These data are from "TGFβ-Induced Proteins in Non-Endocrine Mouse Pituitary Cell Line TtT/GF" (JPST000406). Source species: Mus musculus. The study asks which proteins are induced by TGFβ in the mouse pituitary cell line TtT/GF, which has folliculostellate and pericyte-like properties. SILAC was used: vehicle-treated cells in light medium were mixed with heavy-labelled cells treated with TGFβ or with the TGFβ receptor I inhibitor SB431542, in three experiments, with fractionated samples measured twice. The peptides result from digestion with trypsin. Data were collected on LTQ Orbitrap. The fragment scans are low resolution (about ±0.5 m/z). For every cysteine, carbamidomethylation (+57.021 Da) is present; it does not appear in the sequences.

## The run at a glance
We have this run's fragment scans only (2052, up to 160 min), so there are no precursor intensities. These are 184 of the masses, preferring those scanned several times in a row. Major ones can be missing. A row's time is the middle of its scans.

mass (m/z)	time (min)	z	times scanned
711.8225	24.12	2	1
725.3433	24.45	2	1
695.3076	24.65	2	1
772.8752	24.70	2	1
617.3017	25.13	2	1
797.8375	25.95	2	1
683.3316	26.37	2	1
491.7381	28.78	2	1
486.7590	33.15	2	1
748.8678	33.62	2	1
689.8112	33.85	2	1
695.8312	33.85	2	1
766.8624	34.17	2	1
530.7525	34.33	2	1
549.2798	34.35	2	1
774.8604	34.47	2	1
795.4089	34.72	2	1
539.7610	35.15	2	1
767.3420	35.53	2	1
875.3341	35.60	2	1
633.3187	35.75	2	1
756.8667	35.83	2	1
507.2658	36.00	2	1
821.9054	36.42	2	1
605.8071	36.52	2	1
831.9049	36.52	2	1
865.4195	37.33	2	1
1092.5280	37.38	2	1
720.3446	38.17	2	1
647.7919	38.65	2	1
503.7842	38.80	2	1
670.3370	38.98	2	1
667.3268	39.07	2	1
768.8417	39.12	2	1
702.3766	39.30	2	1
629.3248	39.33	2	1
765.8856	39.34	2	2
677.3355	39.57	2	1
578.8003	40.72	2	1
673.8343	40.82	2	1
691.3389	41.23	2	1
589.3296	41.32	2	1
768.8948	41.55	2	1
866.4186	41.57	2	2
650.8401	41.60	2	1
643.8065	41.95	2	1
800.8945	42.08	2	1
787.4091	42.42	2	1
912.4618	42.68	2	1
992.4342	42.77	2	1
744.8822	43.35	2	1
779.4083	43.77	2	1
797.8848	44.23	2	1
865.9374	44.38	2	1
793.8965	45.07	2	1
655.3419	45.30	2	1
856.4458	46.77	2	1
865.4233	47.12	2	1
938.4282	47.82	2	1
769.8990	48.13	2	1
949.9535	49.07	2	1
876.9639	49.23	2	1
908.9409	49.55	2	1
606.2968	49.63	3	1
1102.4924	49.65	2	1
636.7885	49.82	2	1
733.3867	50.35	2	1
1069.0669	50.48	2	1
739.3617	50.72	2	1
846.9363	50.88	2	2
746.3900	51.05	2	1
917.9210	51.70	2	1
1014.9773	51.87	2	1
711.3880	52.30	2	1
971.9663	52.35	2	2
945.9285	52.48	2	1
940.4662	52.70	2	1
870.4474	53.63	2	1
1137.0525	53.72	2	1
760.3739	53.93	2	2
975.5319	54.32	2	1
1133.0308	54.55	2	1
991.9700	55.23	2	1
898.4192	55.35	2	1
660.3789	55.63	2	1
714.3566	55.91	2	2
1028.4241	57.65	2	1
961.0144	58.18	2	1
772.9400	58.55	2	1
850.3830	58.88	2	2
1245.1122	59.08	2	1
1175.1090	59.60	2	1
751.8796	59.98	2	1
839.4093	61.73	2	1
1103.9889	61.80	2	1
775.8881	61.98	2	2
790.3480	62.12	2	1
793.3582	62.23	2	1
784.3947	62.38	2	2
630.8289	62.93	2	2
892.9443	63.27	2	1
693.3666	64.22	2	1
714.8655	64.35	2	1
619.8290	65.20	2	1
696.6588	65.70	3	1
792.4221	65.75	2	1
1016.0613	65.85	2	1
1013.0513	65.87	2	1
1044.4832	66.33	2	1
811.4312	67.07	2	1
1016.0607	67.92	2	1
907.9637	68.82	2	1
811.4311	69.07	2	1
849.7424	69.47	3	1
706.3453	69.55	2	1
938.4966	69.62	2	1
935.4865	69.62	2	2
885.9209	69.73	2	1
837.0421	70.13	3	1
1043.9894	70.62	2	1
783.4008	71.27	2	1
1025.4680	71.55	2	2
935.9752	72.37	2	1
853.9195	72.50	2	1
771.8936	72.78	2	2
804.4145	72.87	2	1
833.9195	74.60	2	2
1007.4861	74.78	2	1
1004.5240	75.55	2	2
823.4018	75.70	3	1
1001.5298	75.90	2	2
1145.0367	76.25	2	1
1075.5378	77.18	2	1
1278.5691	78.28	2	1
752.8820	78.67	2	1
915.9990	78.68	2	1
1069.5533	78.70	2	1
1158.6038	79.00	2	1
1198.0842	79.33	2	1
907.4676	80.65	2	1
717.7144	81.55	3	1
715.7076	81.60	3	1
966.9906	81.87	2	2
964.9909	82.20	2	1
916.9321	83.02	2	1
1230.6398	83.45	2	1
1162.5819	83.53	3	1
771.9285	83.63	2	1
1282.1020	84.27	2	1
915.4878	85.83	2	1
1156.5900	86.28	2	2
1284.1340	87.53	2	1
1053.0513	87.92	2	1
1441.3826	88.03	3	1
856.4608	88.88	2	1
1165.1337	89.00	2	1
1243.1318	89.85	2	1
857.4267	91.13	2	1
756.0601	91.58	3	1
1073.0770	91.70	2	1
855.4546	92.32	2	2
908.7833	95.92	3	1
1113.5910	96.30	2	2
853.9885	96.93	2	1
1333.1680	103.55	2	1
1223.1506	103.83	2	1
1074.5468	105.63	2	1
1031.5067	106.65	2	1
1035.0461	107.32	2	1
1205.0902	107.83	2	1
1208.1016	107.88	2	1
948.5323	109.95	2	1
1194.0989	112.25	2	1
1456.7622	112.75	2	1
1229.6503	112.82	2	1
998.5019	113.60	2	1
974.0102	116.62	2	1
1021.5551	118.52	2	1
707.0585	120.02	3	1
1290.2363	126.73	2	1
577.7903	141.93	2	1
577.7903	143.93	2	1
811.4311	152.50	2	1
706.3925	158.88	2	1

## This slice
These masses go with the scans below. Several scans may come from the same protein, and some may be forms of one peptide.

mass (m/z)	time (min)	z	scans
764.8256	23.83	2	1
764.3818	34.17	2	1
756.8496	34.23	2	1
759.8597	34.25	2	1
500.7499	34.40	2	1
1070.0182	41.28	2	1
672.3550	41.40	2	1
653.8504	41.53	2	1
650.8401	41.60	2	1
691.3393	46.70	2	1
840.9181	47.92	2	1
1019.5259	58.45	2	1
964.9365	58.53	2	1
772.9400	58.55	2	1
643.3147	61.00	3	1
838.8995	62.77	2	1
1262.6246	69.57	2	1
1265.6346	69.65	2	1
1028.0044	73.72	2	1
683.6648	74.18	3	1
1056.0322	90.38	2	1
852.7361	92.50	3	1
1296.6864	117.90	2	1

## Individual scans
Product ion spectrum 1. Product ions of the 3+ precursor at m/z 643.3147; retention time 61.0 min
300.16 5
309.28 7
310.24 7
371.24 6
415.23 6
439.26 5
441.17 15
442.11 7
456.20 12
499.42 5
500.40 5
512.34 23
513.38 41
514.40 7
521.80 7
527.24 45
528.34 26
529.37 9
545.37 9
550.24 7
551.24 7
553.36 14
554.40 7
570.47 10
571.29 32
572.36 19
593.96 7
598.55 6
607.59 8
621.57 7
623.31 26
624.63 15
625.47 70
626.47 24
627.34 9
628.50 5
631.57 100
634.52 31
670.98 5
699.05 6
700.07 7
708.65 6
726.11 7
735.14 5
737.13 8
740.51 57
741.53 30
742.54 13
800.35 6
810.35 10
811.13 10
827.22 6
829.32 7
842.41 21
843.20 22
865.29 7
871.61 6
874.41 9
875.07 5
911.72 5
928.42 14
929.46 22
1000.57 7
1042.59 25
Marked peaks:
y4	513.38
b5-NH3	571.29
y5-H2O	623.31
b8	928.42
y3	456.20
b14^2	810.35
b15^2	874.41
b7	829.32
y9^2	550.24
b10^2	593.96
y4 13C	514.40
y2	309.28
y8	1000.57
b3-H2O	371.24
y7	871.61
y3-NH3	439.26
y11^2	670.98
y12^2	735.14
Likeliest peptide: EQMAQQLVEETQGFQR(+6.02)
Probability: 0.99
Lower-ranked matches: -
Protein: Plectin (Plec, Q9QXS1)

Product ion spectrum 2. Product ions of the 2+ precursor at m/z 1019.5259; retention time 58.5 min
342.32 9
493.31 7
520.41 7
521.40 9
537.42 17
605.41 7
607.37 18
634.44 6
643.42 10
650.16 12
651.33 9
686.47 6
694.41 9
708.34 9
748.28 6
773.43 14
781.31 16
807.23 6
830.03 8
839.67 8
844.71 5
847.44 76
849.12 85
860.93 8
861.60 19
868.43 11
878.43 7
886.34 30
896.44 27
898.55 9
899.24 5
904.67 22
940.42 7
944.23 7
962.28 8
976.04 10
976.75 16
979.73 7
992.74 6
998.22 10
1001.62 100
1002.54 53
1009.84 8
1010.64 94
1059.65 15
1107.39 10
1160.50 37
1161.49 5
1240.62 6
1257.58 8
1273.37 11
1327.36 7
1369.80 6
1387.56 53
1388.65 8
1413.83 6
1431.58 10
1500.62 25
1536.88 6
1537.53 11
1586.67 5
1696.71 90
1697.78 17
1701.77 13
Marked peaks:
parent-H2O^2	1010.64
y15	1696.71
y15^2	849.12
y12	1387.56
y10	1160.50
y8	896.44
y13	1500.62
y5	607.37
y15 13C	1697.78
y7	781.31
y9	1059.65
y11	1273.37
b13	1431.58
y9-H2O^2 or b5-NH3	521.40
b3	342.32
y6 or y12^2	694.41
y16^2	898.55
y12 13C	1388.65
b11	1257.58
y4-NH3	493.31
b11-NH3	1240.62
b7-NH3	748.28
b6-NH3	634.44
y10 13C	1161.49
Likeliest peptide: QNVPVINITYDSSPEEVK(+6.02)
Probability: 0.99
Lower-ranked matches: -
Protein: Epidermal growth factor receptor kinase substrate 8 (Eps8, Q08509)

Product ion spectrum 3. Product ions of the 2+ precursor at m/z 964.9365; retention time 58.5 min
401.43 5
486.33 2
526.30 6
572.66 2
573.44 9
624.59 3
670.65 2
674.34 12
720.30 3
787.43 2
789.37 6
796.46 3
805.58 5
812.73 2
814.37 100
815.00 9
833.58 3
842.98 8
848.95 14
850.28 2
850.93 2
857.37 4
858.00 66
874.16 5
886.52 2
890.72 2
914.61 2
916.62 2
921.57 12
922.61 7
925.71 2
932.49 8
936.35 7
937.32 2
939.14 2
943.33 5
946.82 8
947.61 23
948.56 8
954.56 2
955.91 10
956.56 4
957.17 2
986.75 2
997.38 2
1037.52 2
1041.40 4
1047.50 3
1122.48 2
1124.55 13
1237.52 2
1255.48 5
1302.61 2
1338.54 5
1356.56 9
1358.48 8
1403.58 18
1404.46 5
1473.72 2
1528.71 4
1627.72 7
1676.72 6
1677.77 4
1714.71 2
Marked peaks:
y14^2	814.37
y15^2	858.00
y15-H2O^2	848.95
y9	1124.55
y5	674.34
parent-H2O^2	955.91
y4	573.44
b13	1356.56
y11	1358.48
y7	936.35
y14	1627.72
y6	789.37
b12	1255.48
b13-H2O	1338.54
b12-H2O	1237.52
b8-H2O	787.43
y7 13C	937.32
b11-H2O	1122.48
y15	1714.71
y8	1037.52
Likeliest peptide: TLSPGDSFSTFDTPYCK(+6.02)
Probability: 0.99
Lower-ranked matches: -
Protein: Omega-amidase NIT2 (Nit2, Q9JHW2)

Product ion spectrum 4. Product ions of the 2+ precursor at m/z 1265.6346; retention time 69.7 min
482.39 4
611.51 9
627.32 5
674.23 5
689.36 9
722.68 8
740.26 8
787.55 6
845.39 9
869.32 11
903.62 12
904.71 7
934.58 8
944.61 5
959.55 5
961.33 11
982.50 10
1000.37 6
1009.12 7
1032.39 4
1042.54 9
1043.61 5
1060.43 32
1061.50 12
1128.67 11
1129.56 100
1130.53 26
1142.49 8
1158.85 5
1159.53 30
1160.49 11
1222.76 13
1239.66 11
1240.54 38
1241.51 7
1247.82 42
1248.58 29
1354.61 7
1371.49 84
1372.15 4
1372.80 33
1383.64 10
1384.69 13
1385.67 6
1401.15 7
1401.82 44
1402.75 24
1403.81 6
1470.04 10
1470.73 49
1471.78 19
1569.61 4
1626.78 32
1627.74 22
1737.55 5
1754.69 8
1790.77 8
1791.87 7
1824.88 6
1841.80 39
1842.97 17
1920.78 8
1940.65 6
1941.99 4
Marked peaks:
y9	1129.56
y11	1371.49
y12	1470.73
b13	1401.82
y16	1841.80
y10-NH3	1240.54
y14	1626.78
b10	1060.43
b11	1159.53
y9 13C	1130.53
b13 13C	1402.75
y12 13C	1471.78
y16 13C	1842.97
b13-NH3	1384.69
y7	903.62
b10 13C	1061.50
b11 13C	1160.49
y10-H2O	1239.66
b9	961.33
b13-H2O	1383.64
b10-H2O	1042.54
y5	611.51
b6	689.36
b16	1790.77
y6	740.26
b11-NH3	1142.49
y15	1754.69
y11-NH3	1354.61
y7 13C	904.71
b16 13C	1791.87
y10-NH3 13C	1241.51
b13-NH3 13C	1385.67
y16-NH3	1824.88
b9-NH3	944.61
y13	1569.61
y8	1032.39
y4	482.39
Likeliest peptide: YAELLVSQGVVNQPEYEEEISK(+6.02)
Probability: 0.99
Lower-ranked matches: -
Protein: 2-oxoglutarate dehydrogenase complex component E1 (Ogdh, Q60597)

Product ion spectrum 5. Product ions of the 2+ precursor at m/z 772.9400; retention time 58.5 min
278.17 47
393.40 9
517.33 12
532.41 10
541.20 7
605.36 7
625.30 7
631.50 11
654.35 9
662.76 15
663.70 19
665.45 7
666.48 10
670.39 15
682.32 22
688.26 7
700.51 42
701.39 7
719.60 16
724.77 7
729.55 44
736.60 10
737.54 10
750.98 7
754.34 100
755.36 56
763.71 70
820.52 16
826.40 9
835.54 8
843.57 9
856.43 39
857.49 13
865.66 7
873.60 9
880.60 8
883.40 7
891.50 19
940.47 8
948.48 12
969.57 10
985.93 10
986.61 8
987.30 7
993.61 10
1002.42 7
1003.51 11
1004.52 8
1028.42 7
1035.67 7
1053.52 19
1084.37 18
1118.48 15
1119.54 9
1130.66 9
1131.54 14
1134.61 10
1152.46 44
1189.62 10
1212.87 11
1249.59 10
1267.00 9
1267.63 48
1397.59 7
Marked peaks:
parent-H2O^2	763.71
b13	1267.63
y2	278.17
b12	1152.46
b11	1053.52
y9	891.50
y7	719.60
y8	820.52
b12-H2O	1134.61
b13-H2O	1249.59
b8	826.40
y3	393.40
b6	654.35
b10	940.47
y10-H2O	986.61
b9	883.40
b11-H2O	1035.67
y5	605.36
b9-H2O	865.66
b5	541.20
Likeliest peptide: LLDAQLATGGIVDPR(+6.02)
Probability: 0.99
Lower-ranked matches: -
Protein: Plectin (Plec, Q9QXS1)

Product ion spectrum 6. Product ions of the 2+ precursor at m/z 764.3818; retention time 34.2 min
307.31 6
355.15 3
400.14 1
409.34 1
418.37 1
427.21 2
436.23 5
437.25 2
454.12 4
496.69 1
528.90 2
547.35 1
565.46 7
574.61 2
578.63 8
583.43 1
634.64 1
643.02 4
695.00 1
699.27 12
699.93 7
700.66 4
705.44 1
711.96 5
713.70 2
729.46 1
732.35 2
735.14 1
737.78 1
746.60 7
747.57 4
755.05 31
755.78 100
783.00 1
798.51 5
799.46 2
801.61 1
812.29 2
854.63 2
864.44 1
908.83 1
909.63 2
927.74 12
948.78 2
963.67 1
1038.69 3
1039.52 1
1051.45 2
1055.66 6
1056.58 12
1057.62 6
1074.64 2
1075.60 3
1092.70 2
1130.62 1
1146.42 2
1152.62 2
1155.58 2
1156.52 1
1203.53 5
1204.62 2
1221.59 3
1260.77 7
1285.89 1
Marked peaks:
parent-H2O^2	755.78
y8	927.74
y9	1056.58
y6	699.27
y10^2	578.63
y12^2	699.93
b11-H2O	1260.77
y5	565.46
y3	307.31
y9 13C	1057.62
y4	436.23
y7	798.51
b10-H2O	1203.53
y11^2	643.02
b4-H2O	454.12
b10	1221.59
y9-H2O	1038.69
b3-H2O	355.15
b9-NH3	1075.60
y10	1155.58
y8-H2O	909.63
y7 13C	799.46
y4 13C	437.25
y10 13C	1156.52
Likeliest peptide: ENEVEEVK(+6.02)EEGPK(+6.02)
Probability: 0.99
Lower-ranked matches: -
Protein: SERPINE1 mRNA-binding protein 1 (Serbp1, Q9CY58)

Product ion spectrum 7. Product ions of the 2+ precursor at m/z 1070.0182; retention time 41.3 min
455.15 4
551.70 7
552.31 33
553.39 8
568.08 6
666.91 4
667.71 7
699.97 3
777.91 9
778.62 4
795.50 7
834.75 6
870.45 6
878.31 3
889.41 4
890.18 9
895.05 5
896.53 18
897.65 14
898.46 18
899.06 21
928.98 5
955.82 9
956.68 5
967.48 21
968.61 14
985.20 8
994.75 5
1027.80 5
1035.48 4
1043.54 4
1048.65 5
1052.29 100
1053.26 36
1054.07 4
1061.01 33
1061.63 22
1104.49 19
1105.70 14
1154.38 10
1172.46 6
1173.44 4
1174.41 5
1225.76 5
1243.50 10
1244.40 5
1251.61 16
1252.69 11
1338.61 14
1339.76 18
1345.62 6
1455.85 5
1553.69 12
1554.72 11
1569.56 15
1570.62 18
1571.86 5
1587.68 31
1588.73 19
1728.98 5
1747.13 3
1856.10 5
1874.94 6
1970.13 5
Marked peaks:
parent-H2O^2	1061.01
y5	552.31
b14	1587.68
y9	967.48
b14 13C	1588.73
y10	1104.49
b14-NH3	1570.62
y16^2	898.46
y8	896.53
y11	1251.61
b14-H2O	1569.56
y9 13C	968.61
y12	1338.61
y14	1553.69
y14 13C	1554.72
y11 13C	1252.69
b11	1243.50
b10-H2O	1154.38
y17^2	955.82
y5 13C	553.39
y7	795.50
b8-H2O	870.45
b10	1172.46
b11 13C	1244.40
y16-H2O^2	889.41
b9	1035.48
b10 13C	1173.44
b4-H2O	455.15
Likeliest peptide: EVDELSQSFHATQDSAQLK(+6.02)
Probability: 0.99
Lower-ranked matches: -
Protein: Protein Niban 1 (Niban1, Q3UW53)

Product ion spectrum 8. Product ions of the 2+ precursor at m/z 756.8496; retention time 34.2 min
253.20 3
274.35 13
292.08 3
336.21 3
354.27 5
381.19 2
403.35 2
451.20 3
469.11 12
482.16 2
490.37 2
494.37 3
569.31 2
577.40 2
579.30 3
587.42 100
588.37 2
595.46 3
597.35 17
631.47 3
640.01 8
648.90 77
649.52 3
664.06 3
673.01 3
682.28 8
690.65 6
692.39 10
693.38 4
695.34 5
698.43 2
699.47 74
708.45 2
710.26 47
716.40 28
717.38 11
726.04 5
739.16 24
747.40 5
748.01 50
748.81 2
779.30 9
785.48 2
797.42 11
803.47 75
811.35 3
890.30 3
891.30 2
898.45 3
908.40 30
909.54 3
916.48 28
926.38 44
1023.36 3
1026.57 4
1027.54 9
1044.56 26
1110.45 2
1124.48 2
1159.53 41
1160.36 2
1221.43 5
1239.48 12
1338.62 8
Marked peaks:
y5	587.42
y11^2	648.90
y7	803.47
y12^2	699.47
parent-H2O^2	748.01
b6	710.26
b8	926.38
y10	1159.53
b8-H2O	908.40
y6	716.40
y8	916.48
y9	1044.56
b5	597.35
y2	274.35
b4	469.11
b11	1239.48
b7	797.42
y6 13C	717.38
b6-H2O	692.39
b7-H2O	779.30
y9-NH3	1027.54
b12	1338.62
a6	682.28
b3	354.27
b11-H2O	1221.43
y9-H2O	1026.57
b3-H2O	336.21
b5-H2O	579.30
b4-H2O	451.20
b8-H2O 13C	909.54
b9	1023.36
y6-H2O	698.43
y7-H2O	785.48
y10 13C	1160.36
y4	490.37
y5 13C	588.37
b10	1110.45
y3	403.35
Likeliest peptide: DTHDQLSEPSEVR
Probability: 0.99
Lower-ranked matches: -
Protein: Plectin (Plec, Q9QXS1)

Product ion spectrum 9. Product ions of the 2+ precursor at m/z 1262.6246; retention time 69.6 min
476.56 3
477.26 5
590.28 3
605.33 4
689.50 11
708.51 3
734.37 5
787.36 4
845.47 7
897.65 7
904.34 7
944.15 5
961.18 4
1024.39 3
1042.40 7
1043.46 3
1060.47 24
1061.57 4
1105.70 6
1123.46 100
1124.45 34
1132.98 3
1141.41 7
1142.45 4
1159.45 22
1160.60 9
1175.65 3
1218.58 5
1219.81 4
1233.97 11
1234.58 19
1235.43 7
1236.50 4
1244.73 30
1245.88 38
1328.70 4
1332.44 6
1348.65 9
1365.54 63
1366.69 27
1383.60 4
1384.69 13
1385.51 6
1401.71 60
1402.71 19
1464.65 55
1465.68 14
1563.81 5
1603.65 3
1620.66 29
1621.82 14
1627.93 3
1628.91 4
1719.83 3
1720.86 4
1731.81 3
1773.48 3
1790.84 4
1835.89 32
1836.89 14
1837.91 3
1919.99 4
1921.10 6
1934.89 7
Compared with scan 4, this peptide measures about 6.02 Da lighter. The peaks in common include that scan's b6, b10, b11, b13 and b16. Moved by the same mass: scan 4's y5 to 605.33, y6 to 734.37, y9 to 1123.46, y11 to 1365.54, y12 to 1464.65.
Marked peaks:
y9	1123.46
y11	1365.54
b13	1401.71
y12	1464.65
y9 13C	1124.45
y16	1835.89
y14	1620.66
y11 13C	1366.69
b10	1060.47
b11	1159.45
b13 13C	1402.71
y10-NH3	1234.58
y16 13C	1836.89
y14 13C	1621.82
y12 13C	1465.68
b13-NH3	1384.69
b6	689.50
y11-NH3	1348.65
b11 13C	1160.60
y10-NH3 13C	1235.43
b10-H2O	1042.40
y17	1934.89
b8	904.34
b13-NH3 13C	1385.51
y6	734.37
y13	1563.81
b4	477.26
b16	1790.84
y5	605.33
b13-H2O	1383.60
b15 13C	1628.91
b17	1919.99
b10 13C	1061.57
y18^2	1024.39
b15	1627.93
y14-NH3	1603.65
y15-NH3	1731.81
b5	590.28
Likeliest peptide: YAELLVSQGVVNQPEYEEEISK
Probability: 0.99
Lower-ranked matches: -
Protein: 2-oxoglutarate dehydrogenase complex component E1 (Ogdh, Q60597)

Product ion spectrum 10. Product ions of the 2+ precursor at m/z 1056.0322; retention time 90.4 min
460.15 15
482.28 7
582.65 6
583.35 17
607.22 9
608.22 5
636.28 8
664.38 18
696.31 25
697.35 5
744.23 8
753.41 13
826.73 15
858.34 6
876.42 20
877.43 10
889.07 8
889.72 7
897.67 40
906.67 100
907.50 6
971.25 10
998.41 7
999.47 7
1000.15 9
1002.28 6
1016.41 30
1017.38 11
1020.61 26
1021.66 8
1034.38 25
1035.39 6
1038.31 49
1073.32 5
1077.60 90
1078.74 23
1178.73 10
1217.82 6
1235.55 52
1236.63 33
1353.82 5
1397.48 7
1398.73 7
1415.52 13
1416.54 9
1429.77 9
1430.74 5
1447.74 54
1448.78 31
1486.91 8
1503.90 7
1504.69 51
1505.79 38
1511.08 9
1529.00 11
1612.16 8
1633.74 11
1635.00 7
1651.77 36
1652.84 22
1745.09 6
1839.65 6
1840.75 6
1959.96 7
Marked peaks:
y17^2	906.67
y10	1077.60
y14	1447.74
y12	1235.55
y15	1504.69
y17-H2O^2	897.67
y15 13C	1505.79
y16	1651.77
y12 13C	1236.63
y14 13C	1448.78
b9-H2O	1016.41
y9	1020.61
b9	1034.38
y6	696.31
y10 13C	1078.74
y16 13C	1652.84
b7	876.42
b5	664.38
y5	583.35
b3	460.15
y16^2	826.73
b13	1415.52
b9-H2O 13C	1017.38
y16-H2O	1633.74
y11	1178.73
b7 13C	877.43
b4	607.22
y14-H2O	1429.77
b13 13C	1416.54
a5	636.28
y9 13C	1021.66
y18^2	999.47
b13-NH3	1398.73
y4	482.28
b13-H2O	1397.48
y12-H2O	1217.82
b9 13C	1035.39
b7-H2O	858.34
b17-H2O	1839.65
b10-H2O	1073.32
y6 13C	697.35
b4 13C	608.22
Likeliest peptide: IWCFGPDGTGPNILTDITK(+6.02)
Probability: 0.99
Lower-ranked matches: -
Protein: Elongation factor 2 (Eef2, P58252)

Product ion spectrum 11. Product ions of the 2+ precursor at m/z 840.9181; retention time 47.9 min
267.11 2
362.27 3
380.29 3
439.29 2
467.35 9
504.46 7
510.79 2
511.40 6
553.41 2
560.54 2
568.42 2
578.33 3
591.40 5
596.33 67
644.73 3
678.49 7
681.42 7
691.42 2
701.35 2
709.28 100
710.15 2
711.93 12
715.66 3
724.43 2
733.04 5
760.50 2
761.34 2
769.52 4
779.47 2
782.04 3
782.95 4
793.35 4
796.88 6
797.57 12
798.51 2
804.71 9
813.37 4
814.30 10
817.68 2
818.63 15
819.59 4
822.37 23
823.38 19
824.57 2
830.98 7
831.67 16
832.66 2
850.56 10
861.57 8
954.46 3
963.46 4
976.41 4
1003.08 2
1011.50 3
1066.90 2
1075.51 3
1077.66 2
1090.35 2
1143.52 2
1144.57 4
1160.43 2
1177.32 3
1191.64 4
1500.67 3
Marked peaks:
y11^2	596.33
y14^2	797.57
b7-NH3	814.30
y8	850.56
y6	678.49
y4	504.46
y13^2	733.04
y5	591.40
b7-H2O	813.37
y7	793.35
y11	1191.64
y9	963.46
b14	1500.67
b11	1177.32
y10	1077.66
b6-NH3	701.35
b10	1090.35
Likeliest peptide: SECLNNIGDSSPLIR(+6.02)
Probability: 0.99
Lower-ranked matches: -
Protein: Transportin-1 (Tnpo1, Q8BFY9)

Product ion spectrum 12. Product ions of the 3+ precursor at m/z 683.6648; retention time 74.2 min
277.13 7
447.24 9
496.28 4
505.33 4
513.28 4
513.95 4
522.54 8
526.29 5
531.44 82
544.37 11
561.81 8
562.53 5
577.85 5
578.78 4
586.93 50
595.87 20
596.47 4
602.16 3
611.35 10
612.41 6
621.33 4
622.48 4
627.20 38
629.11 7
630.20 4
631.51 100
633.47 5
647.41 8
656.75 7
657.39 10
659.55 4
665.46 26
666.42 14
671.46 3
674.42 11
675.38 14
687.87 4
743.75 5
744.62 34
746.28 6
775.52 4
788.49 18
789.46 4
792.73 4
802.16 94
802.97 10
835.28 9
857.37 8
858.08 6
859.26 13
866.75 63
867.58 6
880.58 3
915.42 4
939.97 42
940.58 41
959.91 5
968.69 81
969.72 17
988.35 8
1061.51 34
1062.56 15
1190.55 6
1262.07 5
Marked peaks:
y11^2	631.51
y14^2	802.16
y9^2	531.44
y17^2	968.69
y15^2	866.75
y10-H2O^2	586.93
y16^2	939.97
y16^3	627.20
y13^2	744.62
y9	1061.51
y10^2	595.87
b7	788.49
y9 13C	1062.56
b6	675.38
b6-H2O	657.39
b4	447.24
y7	835.28
y15-H2O^2	857.37
a6	647.41
y10	1190.55
y12^2	687.87
b7 13C	789.46
y4	496.28
Likeliest peptide: LGFEDLIAEPETTHSFDK
Probability: 0.99
Lower-ranked matches: -
Protein: Caveolin-2 (Cav2, Q9WVC3)

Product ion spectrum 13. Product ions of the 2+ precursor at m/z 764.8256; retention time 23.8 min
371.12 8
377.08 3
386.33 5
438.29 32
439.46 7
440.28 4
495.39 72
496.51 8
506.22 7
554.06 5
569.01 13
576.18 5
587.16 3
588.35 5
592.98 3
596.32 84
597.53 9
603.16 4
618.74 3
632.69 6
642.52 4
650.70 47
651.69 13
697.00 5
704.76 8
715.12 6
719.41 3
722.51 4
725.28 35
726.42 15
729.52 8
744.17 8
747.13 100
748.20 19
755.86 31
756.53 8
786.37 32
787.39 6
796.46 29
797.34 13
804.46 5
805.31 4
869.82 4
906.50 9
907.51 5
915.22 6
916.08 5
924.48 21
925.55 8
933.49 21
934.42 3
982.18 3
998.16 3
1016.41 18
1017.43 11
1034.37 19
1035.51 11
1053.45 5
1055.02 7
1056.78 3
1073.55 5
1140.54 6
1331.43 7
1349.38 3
Marked peaks:
y5	596.32
y4	495.39
y11^2	650.70
y6	725.28
b7-H2O	786.37
y3	438.29
parent-H2O^2	755.86
y7	796.46
b8	933.49
y8	924.48
b9	1034.37
b9-H2O	1016.41
y6 13C	726.42
y7 13C	797.34
b9 13C	1035.51
y8-H2O	906.50
y4 13C	496.51
y8 13C	925.55
b3-H2O	371.12
y3 13C	439.46
b12-NH3	1331.43
y10	1140.54
y9	1053.45
b10-H2O	1073.55
b7	804.46
b5-H2O	587.16
b8 13C	934.42
Likeliest peptide: EVCSEQAETGPCR(+6.02)
Probability: 0.99
Lower-ranked matches: -
Protein: Amyloid-beta precursor protein (App, P12023)

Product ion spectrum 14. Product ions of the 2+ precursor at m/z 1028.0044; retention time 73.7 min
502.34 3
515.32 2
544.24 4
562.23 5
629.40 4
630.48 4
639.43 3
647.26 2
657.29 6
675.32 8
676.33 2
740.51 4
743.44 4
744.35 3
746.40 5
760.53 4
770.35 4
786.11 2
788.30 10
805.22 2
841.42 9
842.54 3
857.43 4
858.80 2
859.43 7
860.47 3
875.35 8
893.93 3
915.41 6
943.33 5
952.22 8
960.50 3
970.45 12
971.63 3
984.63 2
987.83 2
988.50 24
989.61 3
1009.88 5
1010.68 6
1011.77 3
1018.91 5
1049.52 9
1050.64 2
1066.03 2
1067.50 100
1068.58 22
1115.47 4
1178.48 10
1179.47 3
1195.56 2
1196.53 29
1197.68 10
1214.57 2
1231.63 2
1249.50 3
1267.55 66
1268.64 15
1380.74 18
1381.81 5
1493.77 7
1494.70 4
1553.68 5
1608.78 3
Relative to scan 12, the neutral mass is about 6.02 Da heavier. The peaks in common include scan 12's b6 and b7. Shifted by that mass: scan 12's y4 to 502.34, y9 to 1067.50, y10 to 1196.53.
Marked peaks:
y9	1067.50
y11	1267.55
y10	1196.53
b9	988.50
y9 13C	1068.58
y12	1380.74
y11 13C	1268.64
y8	970.45
y10 13C	1197.68
y10-H2O	1178.48
b7	788.30
y7 or b8-H2O	841.42
y9-H2O	1049.52
b6	675.32
b8	859.43
y13	1493.77
b6-H2O	657.29
y12 13C	1381.81
b5	562.23
b14	1553.68
b7-H2O	770.35
y13 13C	1494.70
b5-H2O	544.24
a7	760.53
y11-H2O	1249.50
y14	1608.78
b9 13C	989.61
b8 13C	860.47
a9	960.50
y4	502.34
y5	639.43
b6 13C	676.33
y9-H2O 13C	1050.64
b11	1214.57
Likeliest peptide: LGFEDLIAEPETTHSFDK(+6.02)
Probability: 0.99
Lower-ranked matches: -
Protein: Caveolin-2 (Cav2, Q9WVC3)

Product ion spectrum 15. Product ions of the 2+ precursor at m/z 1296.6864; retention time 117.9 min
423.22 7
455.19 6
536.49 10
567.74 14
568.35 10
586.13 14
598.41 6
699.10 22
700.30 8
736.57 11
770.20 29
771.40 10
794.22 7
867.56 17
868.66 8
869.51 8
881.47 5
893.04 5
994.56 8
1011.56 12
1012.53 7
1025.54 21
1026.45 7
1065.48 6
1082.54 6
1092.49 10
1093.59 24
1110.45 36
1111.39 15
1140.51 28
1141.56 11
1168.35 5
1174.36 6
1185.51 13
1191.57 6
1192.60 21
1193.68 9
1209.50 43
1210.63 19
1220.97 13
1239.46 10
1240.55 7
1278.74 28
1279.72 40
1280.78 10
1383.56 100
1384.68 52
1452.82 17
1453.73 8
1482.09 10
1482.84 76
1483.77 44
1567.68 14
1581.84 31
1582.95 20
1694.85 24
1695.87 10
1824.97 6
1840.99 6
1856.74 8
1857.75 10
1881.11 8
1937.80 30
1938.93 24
Marked peaks:
y14	1383.56
y15	1482.84
y14 13C	1384.68
y15 13C	1483.77
b12	1209.50
b13-NH3 or y13-NH3	1279.72
b11	1110.45
y16	1581.84
y20	1937.80
y11	1140.51
b13-H2O or y13-H2O	1278.74
y20 13C	1938.93
y17	1694.85
b11-NH3	1093.59
b12-NH3	1192.60
y10	1025.54
y16 13C	1582.95
b12 13C	1210.63
y8	867.56
b15	1452.82
b11 13C	1111.39
b16	1567.68
b10	1011.56
y11 13C	1141.56
y7	736.57
b19 13C	1857.75
b11-H2O	1092.49
y17 13C	1695.87
y5	536.49
y12	1239.46
b12-NH3 13C	1193.68
b10-NH3	994.56
b19	1856.74
y8 13C	868.66
y19	1881.11
b15 13C	1453.73
y10 13C	1026.45
y12 13C	1240.55
b10 13C	1012.53
y4	423.22
b12-H2O	1191.57
a11	1082.54
b9-NH3	881.47
Likeliest peptide: AEVQNLGGELVVSGVDSAMSLIQAAK(+6.02)
Probability: 0.99
Lower-ranked matches: -
Protein: Catenin alpha-1 (Ctnna1, P26231)

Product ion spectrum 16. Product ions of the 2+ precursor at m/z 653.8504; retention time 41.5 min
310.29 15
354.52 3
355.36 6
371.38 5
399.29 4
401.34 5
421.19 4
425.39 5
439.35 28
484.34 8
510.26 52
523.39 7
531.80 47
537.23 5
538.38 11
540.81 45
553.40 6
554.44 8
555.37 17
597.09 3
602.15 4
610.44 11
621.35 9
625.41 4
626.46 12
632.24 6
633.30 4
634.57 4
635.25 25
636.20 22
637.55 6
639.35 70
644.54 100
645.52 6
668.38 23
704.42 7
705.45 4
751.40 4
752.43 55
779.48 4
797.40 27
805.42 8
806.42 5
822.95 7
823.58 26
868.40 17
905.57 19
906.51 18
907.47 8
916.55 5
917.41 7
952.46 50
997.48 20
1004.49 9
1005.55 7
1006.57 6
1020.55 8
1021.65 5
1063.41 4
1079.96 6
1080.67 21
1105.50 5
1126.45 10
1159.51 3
Marked peaks:
parent-H2O^2	644.54
y5	639.35
y6	752.43
y4	510.26
y8	952.46
y9-H2O^2	531.80
y9^2	540.81
y3	439.35
b7	797.40
y7	823.58
b6	668.38
y9	1080.67
b9	997.48
b8	868.40
b5	555.37
y2	310.29
b5-NH3	538.38
b10	1126.45
y5-H2O	621.35
y7-H2O	805.42
b4	484.34
b3	355.36
b5-H2O	537.23
b7-H2O	779.48
y3-H2O	421.19
Likeliest peptide: LLQEALEAEER(+6.02)
Probability: 0.99
Lower-ranked matches: -
Protein: PDZ and LIM domain protein 2 (Pdlim2, Q8R1G6)

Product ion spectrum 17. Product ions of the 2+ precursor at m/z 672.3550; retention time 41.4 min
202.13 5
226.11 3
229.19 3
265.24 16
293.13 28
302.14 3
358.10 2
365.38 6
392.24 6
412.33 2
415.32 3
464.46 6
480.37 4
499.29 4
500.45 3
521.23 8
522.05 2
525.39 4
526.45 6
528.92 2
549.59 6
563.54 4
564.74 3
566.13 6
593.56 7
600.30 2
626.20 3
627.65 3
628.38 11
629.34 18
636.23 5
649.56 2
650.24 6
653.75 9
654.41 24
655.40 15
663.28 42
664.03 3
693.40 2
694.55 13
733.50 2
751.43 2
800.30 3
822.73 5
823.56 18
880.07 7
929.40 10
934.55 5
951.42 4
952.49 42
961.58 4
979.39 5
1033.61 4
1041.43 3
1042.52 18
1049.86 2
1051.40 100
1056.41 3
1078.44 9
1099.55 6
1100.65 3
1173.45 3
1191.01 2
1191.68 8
Marked peaks:
y9	1051.40
parent-H2O^2	663.28
y8	952.49
b2	293.13
y7	823.56
a2	265.24
y6	694.55
b9	1078.44
b4	521.23
b10	1191.68
y5	593.56
y3	365.38
y9^2	526.45
y4	464.46
b3	392.24
b5	650.24
b8	979.39
y8-H2O	934.55
y9-H2O	1033.61
a8	951.42
b8-H2O	961.58
y7^2	412.33
b4 13C	522.05
b6	751.43
Likeliest peptide: YEVEETEVVIK(+6.02)
Probability: 0.99
Lower-ranked matches: -
Protein: Caldesmon 1 (Cald1, E9QA15)

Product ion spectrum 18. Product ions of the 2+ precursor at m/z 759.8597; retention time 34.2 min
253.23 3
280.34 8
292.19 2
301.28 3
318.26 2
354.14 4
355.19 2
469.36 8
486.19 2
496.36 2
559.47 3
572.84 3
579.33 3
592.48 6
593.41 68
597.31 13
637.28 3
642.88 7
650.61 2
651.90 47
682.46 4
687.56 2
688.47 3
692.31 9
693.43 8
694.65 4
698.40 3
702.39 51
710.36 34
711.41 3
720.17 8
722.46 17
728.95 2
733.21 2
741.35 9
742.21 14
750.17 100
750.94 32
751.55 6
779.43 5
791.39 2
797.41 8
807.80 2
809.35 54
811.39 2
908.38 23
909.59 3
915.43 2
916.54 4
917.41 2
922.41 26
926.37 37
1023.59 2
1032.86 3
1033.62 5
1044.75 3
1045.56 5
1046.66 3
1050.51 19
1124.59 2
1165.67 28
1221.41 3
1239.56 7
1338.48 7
Compared with scan 8, this peptide measures about 6.02 Da heavier. Recurring here: that scan's b3, b4, b5, b6, b7, b8, b9 and b11. Shifted by that mass: scan 8's y2 to 280.34, y4 to 496.36, y5 to 593.41, y6 to 722.46, y7 to 809.35.
Marked peaks:
y5	593.41
y7	809.35
y12^2	702.39
y11^2	651.90
b8	926.37
b6	710.36
y10	1165.67
y8	922.41
b8-H2O	908.38
y9	1050.51
y6	722.46
b5	597.31
b6-H2O	692.31
b4	469.36
y2	280.34
b7	797.41
b11	1239.56
y11-H2O^2	642.88
b7-H2O	779.43
y9-NH3	1033.62
a6	682.46
b3	354.14
b5-H2O	579.33
b6 13C	711.41
y7-H2O	791.39
y4	496.36
b9	1023.59
Likeliest peptide: DTHDQLSEPSEVR(+6.02)
Probability: 0.99
Lower-ranked matches: -
Protein: Plectin (Plec, Q9QXS1)

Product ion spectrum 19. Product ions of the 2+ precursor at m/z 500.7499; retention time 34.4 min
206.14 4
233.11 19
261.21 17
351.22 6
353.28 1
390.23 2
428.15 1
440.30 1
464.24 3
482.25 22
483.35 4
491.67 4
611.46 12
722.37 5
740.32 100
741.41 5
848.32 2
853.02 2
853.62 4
Marked peaks:
y6	740.32
y4	482.25
a2	233.11
b2	261.21
y5	611.46
y6 13C	741.41
y6-H2O	722.37
parent-H2O^2	491.67
y7	853.62
y4 13C	483.35
y4-H2O	464.24
b3	390.23
b7	848.32
y3	353.28
Likeliest peptide: FLEEEAEK(+6.02)
Probability: 0.99
Lower-ranked matches: -
Protein: Plectin (Plec, Q9QXS1)

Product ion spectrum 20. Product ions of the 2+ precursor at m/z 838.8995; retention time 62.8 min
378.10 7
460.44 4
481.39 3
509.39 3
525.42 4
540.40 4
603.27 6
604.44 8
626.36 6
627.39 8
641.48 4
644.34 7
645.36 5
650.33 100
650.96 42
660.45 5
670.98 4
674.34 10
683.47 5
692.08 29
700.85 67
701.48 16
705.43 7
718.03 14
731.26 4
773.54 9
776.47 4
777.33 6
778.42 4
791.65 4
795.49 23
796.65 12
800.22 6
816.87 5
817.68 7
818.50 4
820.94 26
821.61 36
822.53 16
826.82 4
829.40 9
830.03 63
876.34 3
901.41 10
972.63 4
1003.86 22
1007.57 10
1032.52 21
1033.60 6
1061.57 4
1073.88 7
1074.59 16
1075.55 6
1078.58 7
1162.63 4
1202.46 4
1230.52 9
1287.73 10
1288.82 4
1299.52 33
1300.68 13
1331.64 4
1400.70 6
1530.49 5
Marked peaks:
y11^2	650.33
y12^2	700.85
parent-H2O^2	830.03
y11	1299.52
y12-H2O^2	692.08
y8	1032.52
y11 13C	1300.68
y7	901.41
y6	773.54
b6-H2O	627.39
b3	378.10
y5	626.36
y12	1400.70
b7	776.47
y10	1202.46
y4	525.42
a8	876.34
Likeliest peptide: FETPGIMQFTNEEK(+6.02)
Probability: 0.99
Lower-ranked matches: -
Protein: 2-oxoglutarate dehydrogenase complex component E1 (Ogdh, Q60597)

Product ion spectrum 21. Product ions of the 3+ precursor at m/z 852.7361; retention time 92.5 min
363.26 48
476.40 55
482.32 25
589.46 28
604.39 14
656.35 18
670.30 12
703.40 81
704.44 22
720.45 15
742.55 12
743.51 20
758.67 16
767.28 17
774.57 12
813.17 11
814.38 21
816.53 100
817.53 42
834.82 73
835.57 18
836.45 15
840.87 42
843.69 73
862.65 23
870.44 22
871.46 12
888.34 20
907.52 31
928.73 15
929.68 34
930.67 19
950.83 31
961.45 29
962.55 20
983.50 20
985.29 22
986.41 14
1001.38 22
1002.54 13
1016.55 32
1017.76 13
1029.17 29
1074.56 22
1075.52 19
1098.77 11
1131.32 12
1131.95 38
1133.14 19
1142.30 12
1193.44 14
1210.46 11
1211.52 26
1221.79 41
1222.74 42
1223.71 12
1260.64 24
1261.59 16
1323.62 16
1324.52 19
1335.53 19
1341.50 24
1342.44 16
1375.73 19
Marked peaks: nothing assigned
Likeliest peptide: no confident match

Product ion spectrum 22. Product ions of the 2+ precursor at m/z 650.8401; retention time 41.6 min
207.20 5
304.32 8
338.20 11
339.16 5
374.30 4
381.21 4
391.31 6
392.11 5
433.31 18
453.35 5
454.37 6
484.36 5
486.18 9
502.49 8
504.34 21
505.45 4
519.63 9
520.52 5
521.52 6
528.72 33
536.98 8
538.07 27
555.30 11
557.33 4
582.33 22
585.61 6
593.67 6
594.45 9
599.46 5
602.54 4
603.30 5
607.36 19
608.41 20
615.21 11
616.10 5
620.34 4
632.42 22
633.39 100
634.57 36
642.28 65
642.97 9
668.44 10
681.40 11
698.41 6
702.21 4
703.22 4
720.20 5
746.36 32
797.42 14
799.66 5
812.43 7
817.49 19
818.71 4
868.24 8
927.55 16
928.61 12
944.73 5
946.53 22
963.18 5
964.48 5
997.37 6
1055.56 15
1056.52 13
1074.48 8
Relative to scan 16, this peptide measures about 6.02 Da lighter. Shared peaks include that scan's b4, b5, b6 and b7. Shifted by that mass: that scan's y2 to 304.32, y3 to 433.31, y4 to 504.34, y5 to 633.39, y6 to 746.36.
Marked peaks:
y5	633.39
parent-H2O^2	642.28
y5 13C	634.57
y6	746.36
y9^2	538.07
y8	946.53
y4	504.34
y7	817.49
y3	433.31
b7	797.42
b5	555.30
b3-NH3	338.20
b6	668.44
y10^2	594.45
y2	304.32
y9	1074.48
b4	484.36
y4 13C	505.45
Likeliest peptide: LLQEALEAEER
Probability: 0.99
Lower-ranked matches: -
Protein: PDZ and LIM domain protein 2 (Pdlim2, Q8R1G6)

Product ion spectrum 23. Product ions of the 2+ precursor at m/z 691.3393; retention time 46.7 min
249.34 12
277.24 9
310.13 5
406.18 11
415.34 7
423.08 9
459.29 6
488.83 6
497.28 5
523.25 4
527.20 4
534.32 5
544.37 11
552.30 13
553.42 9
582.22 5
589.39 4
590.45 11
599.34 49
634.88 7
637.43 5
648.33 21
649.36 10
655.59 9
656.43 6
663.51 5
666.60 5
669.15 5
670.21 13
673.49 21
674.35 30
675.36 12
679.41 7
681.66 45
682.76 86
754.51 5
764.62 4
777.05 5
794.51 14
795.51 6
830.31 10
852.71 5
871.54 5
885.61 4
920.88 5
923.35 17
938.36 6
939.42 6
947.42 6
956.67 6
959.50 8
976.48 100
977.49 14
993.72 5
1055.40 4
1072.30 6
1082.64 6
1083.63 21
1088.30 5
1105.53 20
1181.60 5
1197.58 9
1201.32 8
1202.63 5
Marked peaks:
parent-H2O^2	682.76
y9^2	599.34
y8	1083.63
y7	923.35
y6	794.51
y4	552.30
y3-NH3	406.18
y9-H2O^2	590.45
b7	830.31
y9	1197.58
y3	423.08
b8	959.50
y6 13C	795.51
b4	459.29
y2	310.13
y5-H2O	663.51
y4-H2O	534.32
b9-NH3	1055.40
Likeliest peptide: ALNCEIEELER(+6.02)
Probability: 0.99
Lower-ranked matches: -
Protein: Structural maintenance of chromosomes protein 2 (Smc2, Q8CG48)

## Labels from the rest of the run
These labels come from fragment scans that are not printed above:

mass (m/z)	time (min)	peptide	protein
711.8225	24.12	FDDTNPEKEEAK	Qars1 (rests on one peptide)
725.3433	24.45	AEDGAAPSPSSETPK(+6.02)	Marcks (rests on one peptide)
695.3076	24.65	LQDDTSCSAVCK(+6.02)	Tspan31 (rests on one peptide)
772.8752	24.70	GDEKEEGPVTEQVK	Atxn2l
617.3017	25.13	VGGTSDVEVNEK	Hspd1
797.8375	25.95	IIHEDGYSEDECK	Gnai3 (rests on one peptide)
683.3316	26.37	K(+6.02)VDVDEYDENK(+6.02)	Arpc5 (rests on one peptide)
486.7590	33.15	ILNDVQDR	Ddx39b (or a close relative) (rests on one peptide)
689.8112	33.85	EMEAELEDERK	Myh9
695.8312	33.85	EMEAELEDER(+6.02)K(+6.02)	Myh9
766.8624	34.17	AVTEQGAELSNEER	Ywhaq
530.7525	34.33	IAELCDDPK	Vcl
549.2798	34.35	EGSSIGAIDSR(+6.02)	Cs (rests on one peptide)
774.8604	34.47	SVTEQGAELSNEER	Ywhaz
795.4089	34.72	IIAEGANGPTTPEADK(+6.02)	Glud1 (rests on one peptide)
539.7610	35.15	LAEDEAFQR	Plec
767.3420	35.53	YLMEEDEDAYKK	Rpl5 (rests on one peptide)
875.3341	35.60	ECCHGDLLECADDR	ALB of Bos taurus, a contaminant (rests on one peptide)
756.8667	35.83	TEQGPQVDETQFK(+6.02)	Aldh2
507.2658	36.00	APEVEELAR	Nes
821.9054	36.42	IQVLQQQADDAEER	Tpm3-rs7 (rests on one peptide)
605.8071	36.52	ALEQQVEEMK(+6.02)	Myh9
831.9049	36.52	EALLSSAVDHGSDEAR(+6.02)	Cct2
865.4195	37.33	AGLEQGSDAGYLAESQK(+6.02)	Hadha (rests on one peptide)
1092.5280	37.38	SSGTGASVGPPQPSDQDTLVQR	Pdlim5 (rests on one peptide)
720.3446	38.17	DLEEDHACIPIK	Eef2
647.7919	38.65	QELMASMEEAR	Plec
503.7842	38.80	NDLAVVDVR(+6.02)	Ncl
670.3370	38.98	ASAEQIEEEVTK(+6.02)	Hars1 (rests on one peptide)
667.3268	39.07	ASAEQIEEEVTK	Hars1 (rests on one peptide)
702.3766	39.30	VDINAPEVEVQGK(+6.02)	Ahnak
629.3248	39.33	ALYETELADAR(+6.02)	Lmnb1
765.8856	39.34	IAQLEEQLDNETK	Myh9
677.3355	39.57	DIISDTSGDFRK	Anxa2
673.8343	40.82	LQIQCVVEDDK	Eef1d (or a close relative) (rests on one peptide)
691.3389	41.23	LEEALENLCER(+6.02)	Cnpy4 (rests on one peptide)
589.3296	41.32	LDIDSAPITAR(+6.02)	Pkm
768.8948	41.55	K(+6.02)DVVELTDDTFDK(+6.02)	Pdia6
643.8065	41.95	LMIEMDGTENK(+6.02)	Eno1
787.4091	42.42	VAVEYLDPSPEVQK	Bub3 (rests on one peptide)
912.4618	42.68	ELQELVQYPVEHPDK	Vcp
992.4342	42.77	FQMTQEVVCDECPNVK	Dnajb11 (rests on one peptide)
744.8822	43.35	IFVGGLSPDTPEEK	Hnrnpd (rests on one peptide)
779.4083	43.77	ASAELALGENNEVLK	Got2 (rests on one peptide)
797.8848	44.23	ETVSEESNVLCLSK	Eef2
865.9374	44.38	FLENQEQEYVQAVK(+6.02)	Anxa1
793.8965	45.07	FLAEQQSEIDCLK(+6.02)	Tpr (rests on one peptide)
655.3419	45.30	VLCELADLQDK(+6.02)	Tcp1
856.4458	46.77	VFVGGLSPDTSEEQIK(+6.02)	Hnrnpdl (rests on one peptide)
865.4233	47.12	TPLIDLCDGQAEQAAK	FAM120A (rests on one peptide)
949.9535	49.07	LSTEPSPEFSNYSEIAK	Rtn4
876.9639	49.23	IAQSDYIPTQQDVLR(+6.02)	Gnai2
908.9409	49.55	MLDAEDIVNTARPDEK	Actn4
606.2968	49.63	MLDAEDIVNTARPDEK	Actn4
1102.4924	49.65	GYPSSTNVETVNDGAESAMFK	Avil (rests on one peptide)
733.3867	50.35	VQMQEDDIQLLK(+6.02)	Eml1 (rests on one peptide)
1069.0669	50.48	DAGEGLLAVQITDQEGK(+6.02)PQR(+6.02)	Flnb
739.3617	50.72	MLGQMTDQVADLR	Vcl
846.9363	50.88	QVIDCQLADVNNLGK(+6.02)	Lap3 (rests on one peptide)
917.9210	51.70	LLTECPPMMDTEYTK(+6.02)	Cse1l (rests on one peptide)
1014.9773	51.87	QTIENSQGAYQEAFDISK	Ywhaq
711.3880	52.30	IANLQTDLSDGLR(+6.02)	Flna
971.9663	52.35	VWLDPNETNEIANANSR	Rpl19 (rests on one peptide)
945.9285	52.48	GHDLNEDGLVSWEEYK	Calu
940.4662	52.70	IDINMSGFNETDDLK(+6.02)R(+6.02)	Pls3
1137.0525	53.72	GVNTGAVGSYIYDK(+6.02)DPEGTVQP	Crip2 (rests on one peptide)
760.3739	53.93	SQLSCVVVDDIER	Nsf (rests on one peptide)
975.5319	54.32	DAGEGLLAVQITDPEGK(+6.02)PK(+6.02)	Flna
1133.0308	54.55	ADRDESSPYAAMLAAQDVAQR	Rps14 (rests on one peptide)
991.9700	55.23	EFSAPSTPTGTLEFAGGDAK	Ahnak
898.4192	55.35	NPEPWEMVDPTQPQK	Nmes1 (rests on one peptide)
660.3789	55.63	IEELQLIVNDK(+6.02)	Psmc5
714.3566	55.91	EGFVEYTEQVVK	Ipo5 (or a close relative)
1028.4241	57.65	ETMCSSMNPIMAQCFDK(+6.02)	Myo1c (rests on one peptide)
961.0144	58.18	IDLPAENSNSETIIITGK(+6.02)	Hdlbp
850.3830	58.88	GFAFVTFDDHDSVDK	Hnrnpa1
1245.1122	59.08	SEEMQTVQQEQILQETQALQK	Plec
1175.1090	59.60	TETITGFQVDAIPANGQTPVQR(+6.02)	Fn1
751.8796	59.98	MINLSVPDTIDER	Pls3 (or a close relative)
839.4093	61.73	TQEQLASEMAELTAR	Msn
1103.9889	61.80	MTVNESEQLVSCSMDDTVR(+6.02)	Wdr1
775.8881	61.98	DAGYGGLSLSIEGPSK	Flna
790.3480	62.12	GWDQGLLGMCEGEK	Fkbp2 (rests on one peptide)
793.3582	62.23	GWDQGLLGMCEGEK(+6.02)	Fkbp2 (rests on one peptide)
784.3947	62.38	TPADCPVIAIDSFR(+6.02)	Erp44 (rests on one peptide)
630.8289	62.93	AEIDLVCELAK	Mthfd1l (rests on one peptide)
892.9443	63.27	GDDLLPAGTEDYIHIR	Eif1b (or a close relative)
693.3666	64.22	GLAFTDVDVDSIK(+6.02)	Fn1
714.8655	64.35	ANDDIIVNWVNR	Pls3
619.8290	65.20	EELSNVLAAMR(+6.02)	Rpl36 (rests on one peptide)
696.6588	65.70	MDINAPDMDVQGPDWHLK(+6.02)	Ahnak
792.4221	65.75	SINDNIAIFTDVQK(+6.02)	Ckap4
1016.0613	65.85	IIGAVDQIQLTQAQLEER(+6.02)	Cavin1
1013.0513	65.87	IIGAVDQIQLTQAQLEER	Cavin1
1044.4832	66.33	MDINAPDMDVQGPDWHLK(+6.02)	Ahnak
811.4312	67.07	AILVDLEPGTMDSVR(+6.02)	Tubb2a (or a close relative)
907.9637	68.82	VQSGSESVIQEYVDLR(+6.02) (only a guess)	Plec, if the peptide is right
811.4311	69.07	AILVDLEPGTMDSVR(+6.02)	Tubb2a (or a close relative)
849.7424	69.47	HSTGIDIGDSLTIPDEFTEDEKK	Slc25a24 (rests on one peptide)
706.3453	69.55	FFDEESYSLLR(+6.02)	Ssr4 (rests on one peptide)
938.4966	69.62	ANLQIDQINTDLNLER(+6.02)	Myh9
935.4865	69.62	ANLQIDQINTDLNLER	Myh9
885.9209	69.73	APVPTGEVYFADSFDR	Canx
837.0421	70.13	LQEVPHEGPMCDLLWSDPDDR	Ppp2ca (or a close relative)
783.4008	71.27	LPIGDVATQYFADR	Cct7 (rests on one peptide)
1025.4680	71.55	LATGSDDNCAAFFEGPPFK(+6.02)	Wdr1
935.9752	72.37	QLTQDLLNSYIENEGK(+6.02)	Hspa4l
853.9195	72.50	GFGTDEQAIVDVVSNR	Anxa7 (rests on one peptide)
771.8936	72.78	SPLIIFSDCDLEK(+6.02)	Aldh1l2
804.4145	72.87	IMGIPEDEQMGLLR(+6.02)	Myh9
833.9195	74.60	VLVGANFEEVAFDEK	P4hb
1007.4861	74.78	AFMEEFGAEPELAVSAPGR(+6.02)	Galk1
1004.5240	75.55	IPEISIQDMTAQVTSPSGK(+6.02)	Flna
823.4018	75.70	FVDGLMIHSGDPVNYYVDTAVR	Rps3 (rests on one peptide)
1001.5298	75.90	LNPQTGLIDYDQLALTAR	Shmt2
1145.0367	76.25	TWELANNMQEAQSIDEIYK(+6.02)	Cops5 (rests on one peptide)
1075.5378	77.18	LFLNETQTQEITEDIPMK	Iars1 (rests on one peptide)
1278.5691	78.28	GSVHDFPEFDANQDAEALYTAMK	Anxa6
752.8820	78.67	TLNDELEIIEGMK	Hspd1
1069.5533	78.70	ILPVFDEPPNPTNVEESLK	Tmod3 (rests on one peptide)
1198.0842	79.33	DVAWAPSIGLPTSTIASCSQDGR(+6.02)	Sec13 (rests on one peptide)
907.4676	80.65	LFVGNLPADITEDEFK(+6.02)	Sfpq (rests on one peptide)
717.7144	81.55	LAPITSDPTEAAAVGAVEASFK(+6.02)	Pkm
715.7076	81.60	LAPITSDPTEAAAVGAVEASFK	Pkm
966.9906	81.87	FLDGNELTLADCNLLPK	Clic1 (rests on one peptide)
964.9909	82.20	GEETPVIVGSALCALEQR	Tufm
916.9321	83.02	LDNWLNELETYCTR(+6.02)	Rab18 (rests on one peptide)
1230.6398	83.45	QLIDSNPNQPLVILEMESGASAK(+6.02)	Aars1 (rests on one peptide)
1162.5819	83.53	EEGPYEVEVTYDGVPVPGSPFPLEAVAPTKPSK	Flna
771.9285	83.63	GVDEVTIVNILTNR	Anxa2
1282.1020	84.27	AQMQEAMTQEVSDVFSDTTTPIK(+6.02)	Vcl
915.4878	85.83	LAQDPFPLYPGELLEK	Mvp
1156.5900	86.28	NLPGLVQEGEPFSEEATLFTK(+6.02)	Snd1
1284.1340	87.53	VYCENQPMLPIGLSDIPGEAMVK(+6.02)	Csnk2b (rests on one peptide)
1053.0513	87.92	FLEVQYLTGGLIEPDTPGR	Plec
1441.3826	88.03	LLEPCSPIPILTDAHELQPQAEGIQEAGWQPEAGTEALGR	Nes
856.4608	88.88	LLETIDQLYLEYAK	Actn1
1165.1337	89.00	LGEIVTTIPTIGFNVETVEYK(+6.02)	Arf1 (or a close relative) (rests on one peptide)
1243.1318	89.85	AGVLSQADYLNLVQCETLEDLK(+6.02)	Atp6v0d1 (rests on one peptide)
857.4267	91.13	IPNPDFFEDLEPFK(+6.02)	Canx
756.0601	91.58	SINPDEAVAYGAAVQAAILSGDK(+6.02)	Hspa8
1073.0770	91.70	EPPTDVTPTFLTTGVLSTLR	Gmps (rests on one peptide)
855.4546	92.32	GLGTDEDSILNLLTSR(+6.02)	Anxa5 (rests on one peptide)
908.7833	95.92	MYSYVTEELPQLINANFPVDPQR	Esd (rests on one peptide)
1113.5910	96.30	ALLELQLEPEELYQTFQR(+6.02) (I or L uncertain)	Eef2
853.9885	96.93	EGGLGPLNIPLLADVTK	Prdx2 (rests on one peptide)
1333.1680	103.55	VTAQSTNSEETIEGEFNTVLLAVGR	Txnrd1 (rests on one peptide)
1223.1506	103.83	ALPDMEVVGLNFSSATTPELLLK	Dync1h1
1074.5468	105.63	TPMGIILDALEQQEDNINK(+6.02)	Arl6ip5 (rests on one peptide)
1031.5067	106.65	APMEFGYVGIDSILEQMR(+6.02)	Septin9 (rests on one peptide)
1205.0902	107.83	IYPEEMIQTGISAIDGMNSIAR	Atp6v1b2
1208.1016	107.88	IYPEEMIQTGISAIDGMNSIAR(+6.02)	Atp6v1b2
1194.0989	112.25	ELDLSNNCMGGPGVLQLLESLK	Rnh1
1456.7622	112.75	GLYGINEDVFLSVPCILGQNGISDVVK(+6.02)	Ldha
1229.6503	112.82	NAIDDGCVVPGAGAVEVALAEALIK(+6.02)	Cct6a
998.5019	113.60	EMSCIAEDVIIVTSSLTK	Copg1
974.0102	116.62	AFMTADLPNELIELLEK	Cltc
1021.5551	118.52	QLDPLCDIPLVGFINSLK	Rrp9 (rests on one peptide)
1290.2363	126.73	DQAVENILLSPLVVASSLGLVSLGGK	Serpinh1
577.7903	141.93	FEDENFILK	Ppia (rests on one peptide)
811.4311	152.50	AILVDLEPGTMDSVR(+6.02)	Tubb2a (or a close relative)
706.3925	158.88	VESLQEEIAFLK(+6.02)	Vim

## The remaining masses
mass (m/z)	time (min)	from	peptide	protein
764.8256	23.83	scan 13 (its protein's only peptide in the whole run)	EVCSEQAETGPCR(+6.02)	App (rests on one peptide)
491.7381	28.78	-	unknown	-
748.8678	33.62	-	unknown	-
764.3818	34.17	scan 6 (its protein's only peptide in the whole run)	ENEVEEVK(+6.02)EEGPK(+6.02)	Serbp1 (rests on one peptide)
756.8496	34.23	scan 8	DTHDQLSEPSEVR	Plec
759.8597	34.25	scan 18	DTHDQLSEPSEVR(+6.02)	Plec
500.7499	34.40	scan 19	FLEEEAEK(+6.02)	Plec
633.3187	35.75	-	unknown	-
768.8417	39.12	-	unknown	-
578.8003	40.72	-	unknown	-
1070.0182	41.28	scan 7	EVDELSQSFHATQDSAQLK(+6.02)	Niban1
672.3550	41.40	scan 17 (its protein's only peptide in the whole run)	YEVEETEVVIK(+6.02)	Cald1 (rests on one peptide)
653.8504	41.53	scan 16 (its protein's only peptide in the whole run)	LLQEALEAEER(+6.02)	Pdlim2 (rests on one peptide)
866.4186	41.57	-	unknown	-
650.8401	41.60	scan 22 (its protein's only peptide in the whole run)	LLQEALEAEER	Pdlim2 (rests on one peptide)
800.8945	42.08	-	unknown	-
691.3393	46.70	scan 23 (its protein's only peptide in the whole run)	ALNCEIEELER(+6.02)	Smc2 (rests on one peptide)
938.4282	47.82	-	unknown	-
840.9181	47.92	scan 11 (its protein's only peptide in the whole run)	SECLNNIGDSSPLIR(+6.02)	Tnpo1 (rests on one peptide)
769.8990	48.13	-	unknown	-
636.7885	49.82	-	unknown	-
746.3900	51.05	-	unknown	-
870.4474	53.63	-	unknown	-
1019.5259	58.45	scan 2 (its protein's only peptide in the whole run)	QNVPVINITYDSSPEEVK(+6.02)	Eps8 (rests on one peptide)
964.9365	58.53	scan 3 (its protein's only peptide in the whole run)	TLSPGDSFSTFDTPYCK(+6.02)	Nit2 (rests on one peptide)
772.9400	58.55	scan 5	LLDAQLATGGIVDPR(+6.02)	Plec
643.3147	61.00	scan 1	EQMAQQLVEETQGFQR(+6.02)	Plec
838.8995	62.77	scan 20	FETPGIMQFTNEEK(+6.02)	Ogdh
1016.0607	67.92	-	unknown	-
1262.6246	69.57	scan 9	YAELLVSQGVVNQPEYEEEISK	Ogdh
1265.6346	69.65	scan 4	YAELLVSQGVVNQPEYEEEISK(+6.02)	Ogdh
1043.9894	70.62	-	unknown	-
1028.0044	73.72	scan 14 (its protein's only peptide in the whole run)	LGFEDLIAEPETTHSFDK(+6.02)	Cav2 (rests on one peptide)
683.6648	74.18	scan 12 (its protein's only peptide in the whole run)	LGFEDLIAEPETTHSFDK	Cav2 (rests on one peptide)
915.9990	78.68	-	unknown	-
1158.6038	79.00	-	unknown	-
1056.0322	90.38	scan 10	IWCFGPDGTGPNILTDITK(+6.02)	Eef2
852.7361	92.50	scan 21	unknown	-
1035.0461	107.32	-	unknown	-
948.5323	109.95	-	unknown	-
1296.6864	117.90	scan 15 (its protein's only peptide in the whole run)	AEVQNLGGELVVSGVDSAMSLIQAAK(+6.02)	Ctnna1 (rests on one peptide)
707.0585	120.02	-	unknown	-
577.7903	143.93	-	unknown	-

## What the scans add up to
- Scans 1, 5, 8, 18 and 19: 4 peptides of Plectin (Plec, Q9QXS1). These scans cover residues 2410-2417, 2496-2511, 3943-3957 and 3976-3988 of its 4691 residues.
- Scans 4, 9 and 20: 2 peptides of 2-oxoglutarate dehydrogenase complex component E1 (Ogdh, Q60597). These scans cover residues 238-251 and 540-561 of its 1023 residues.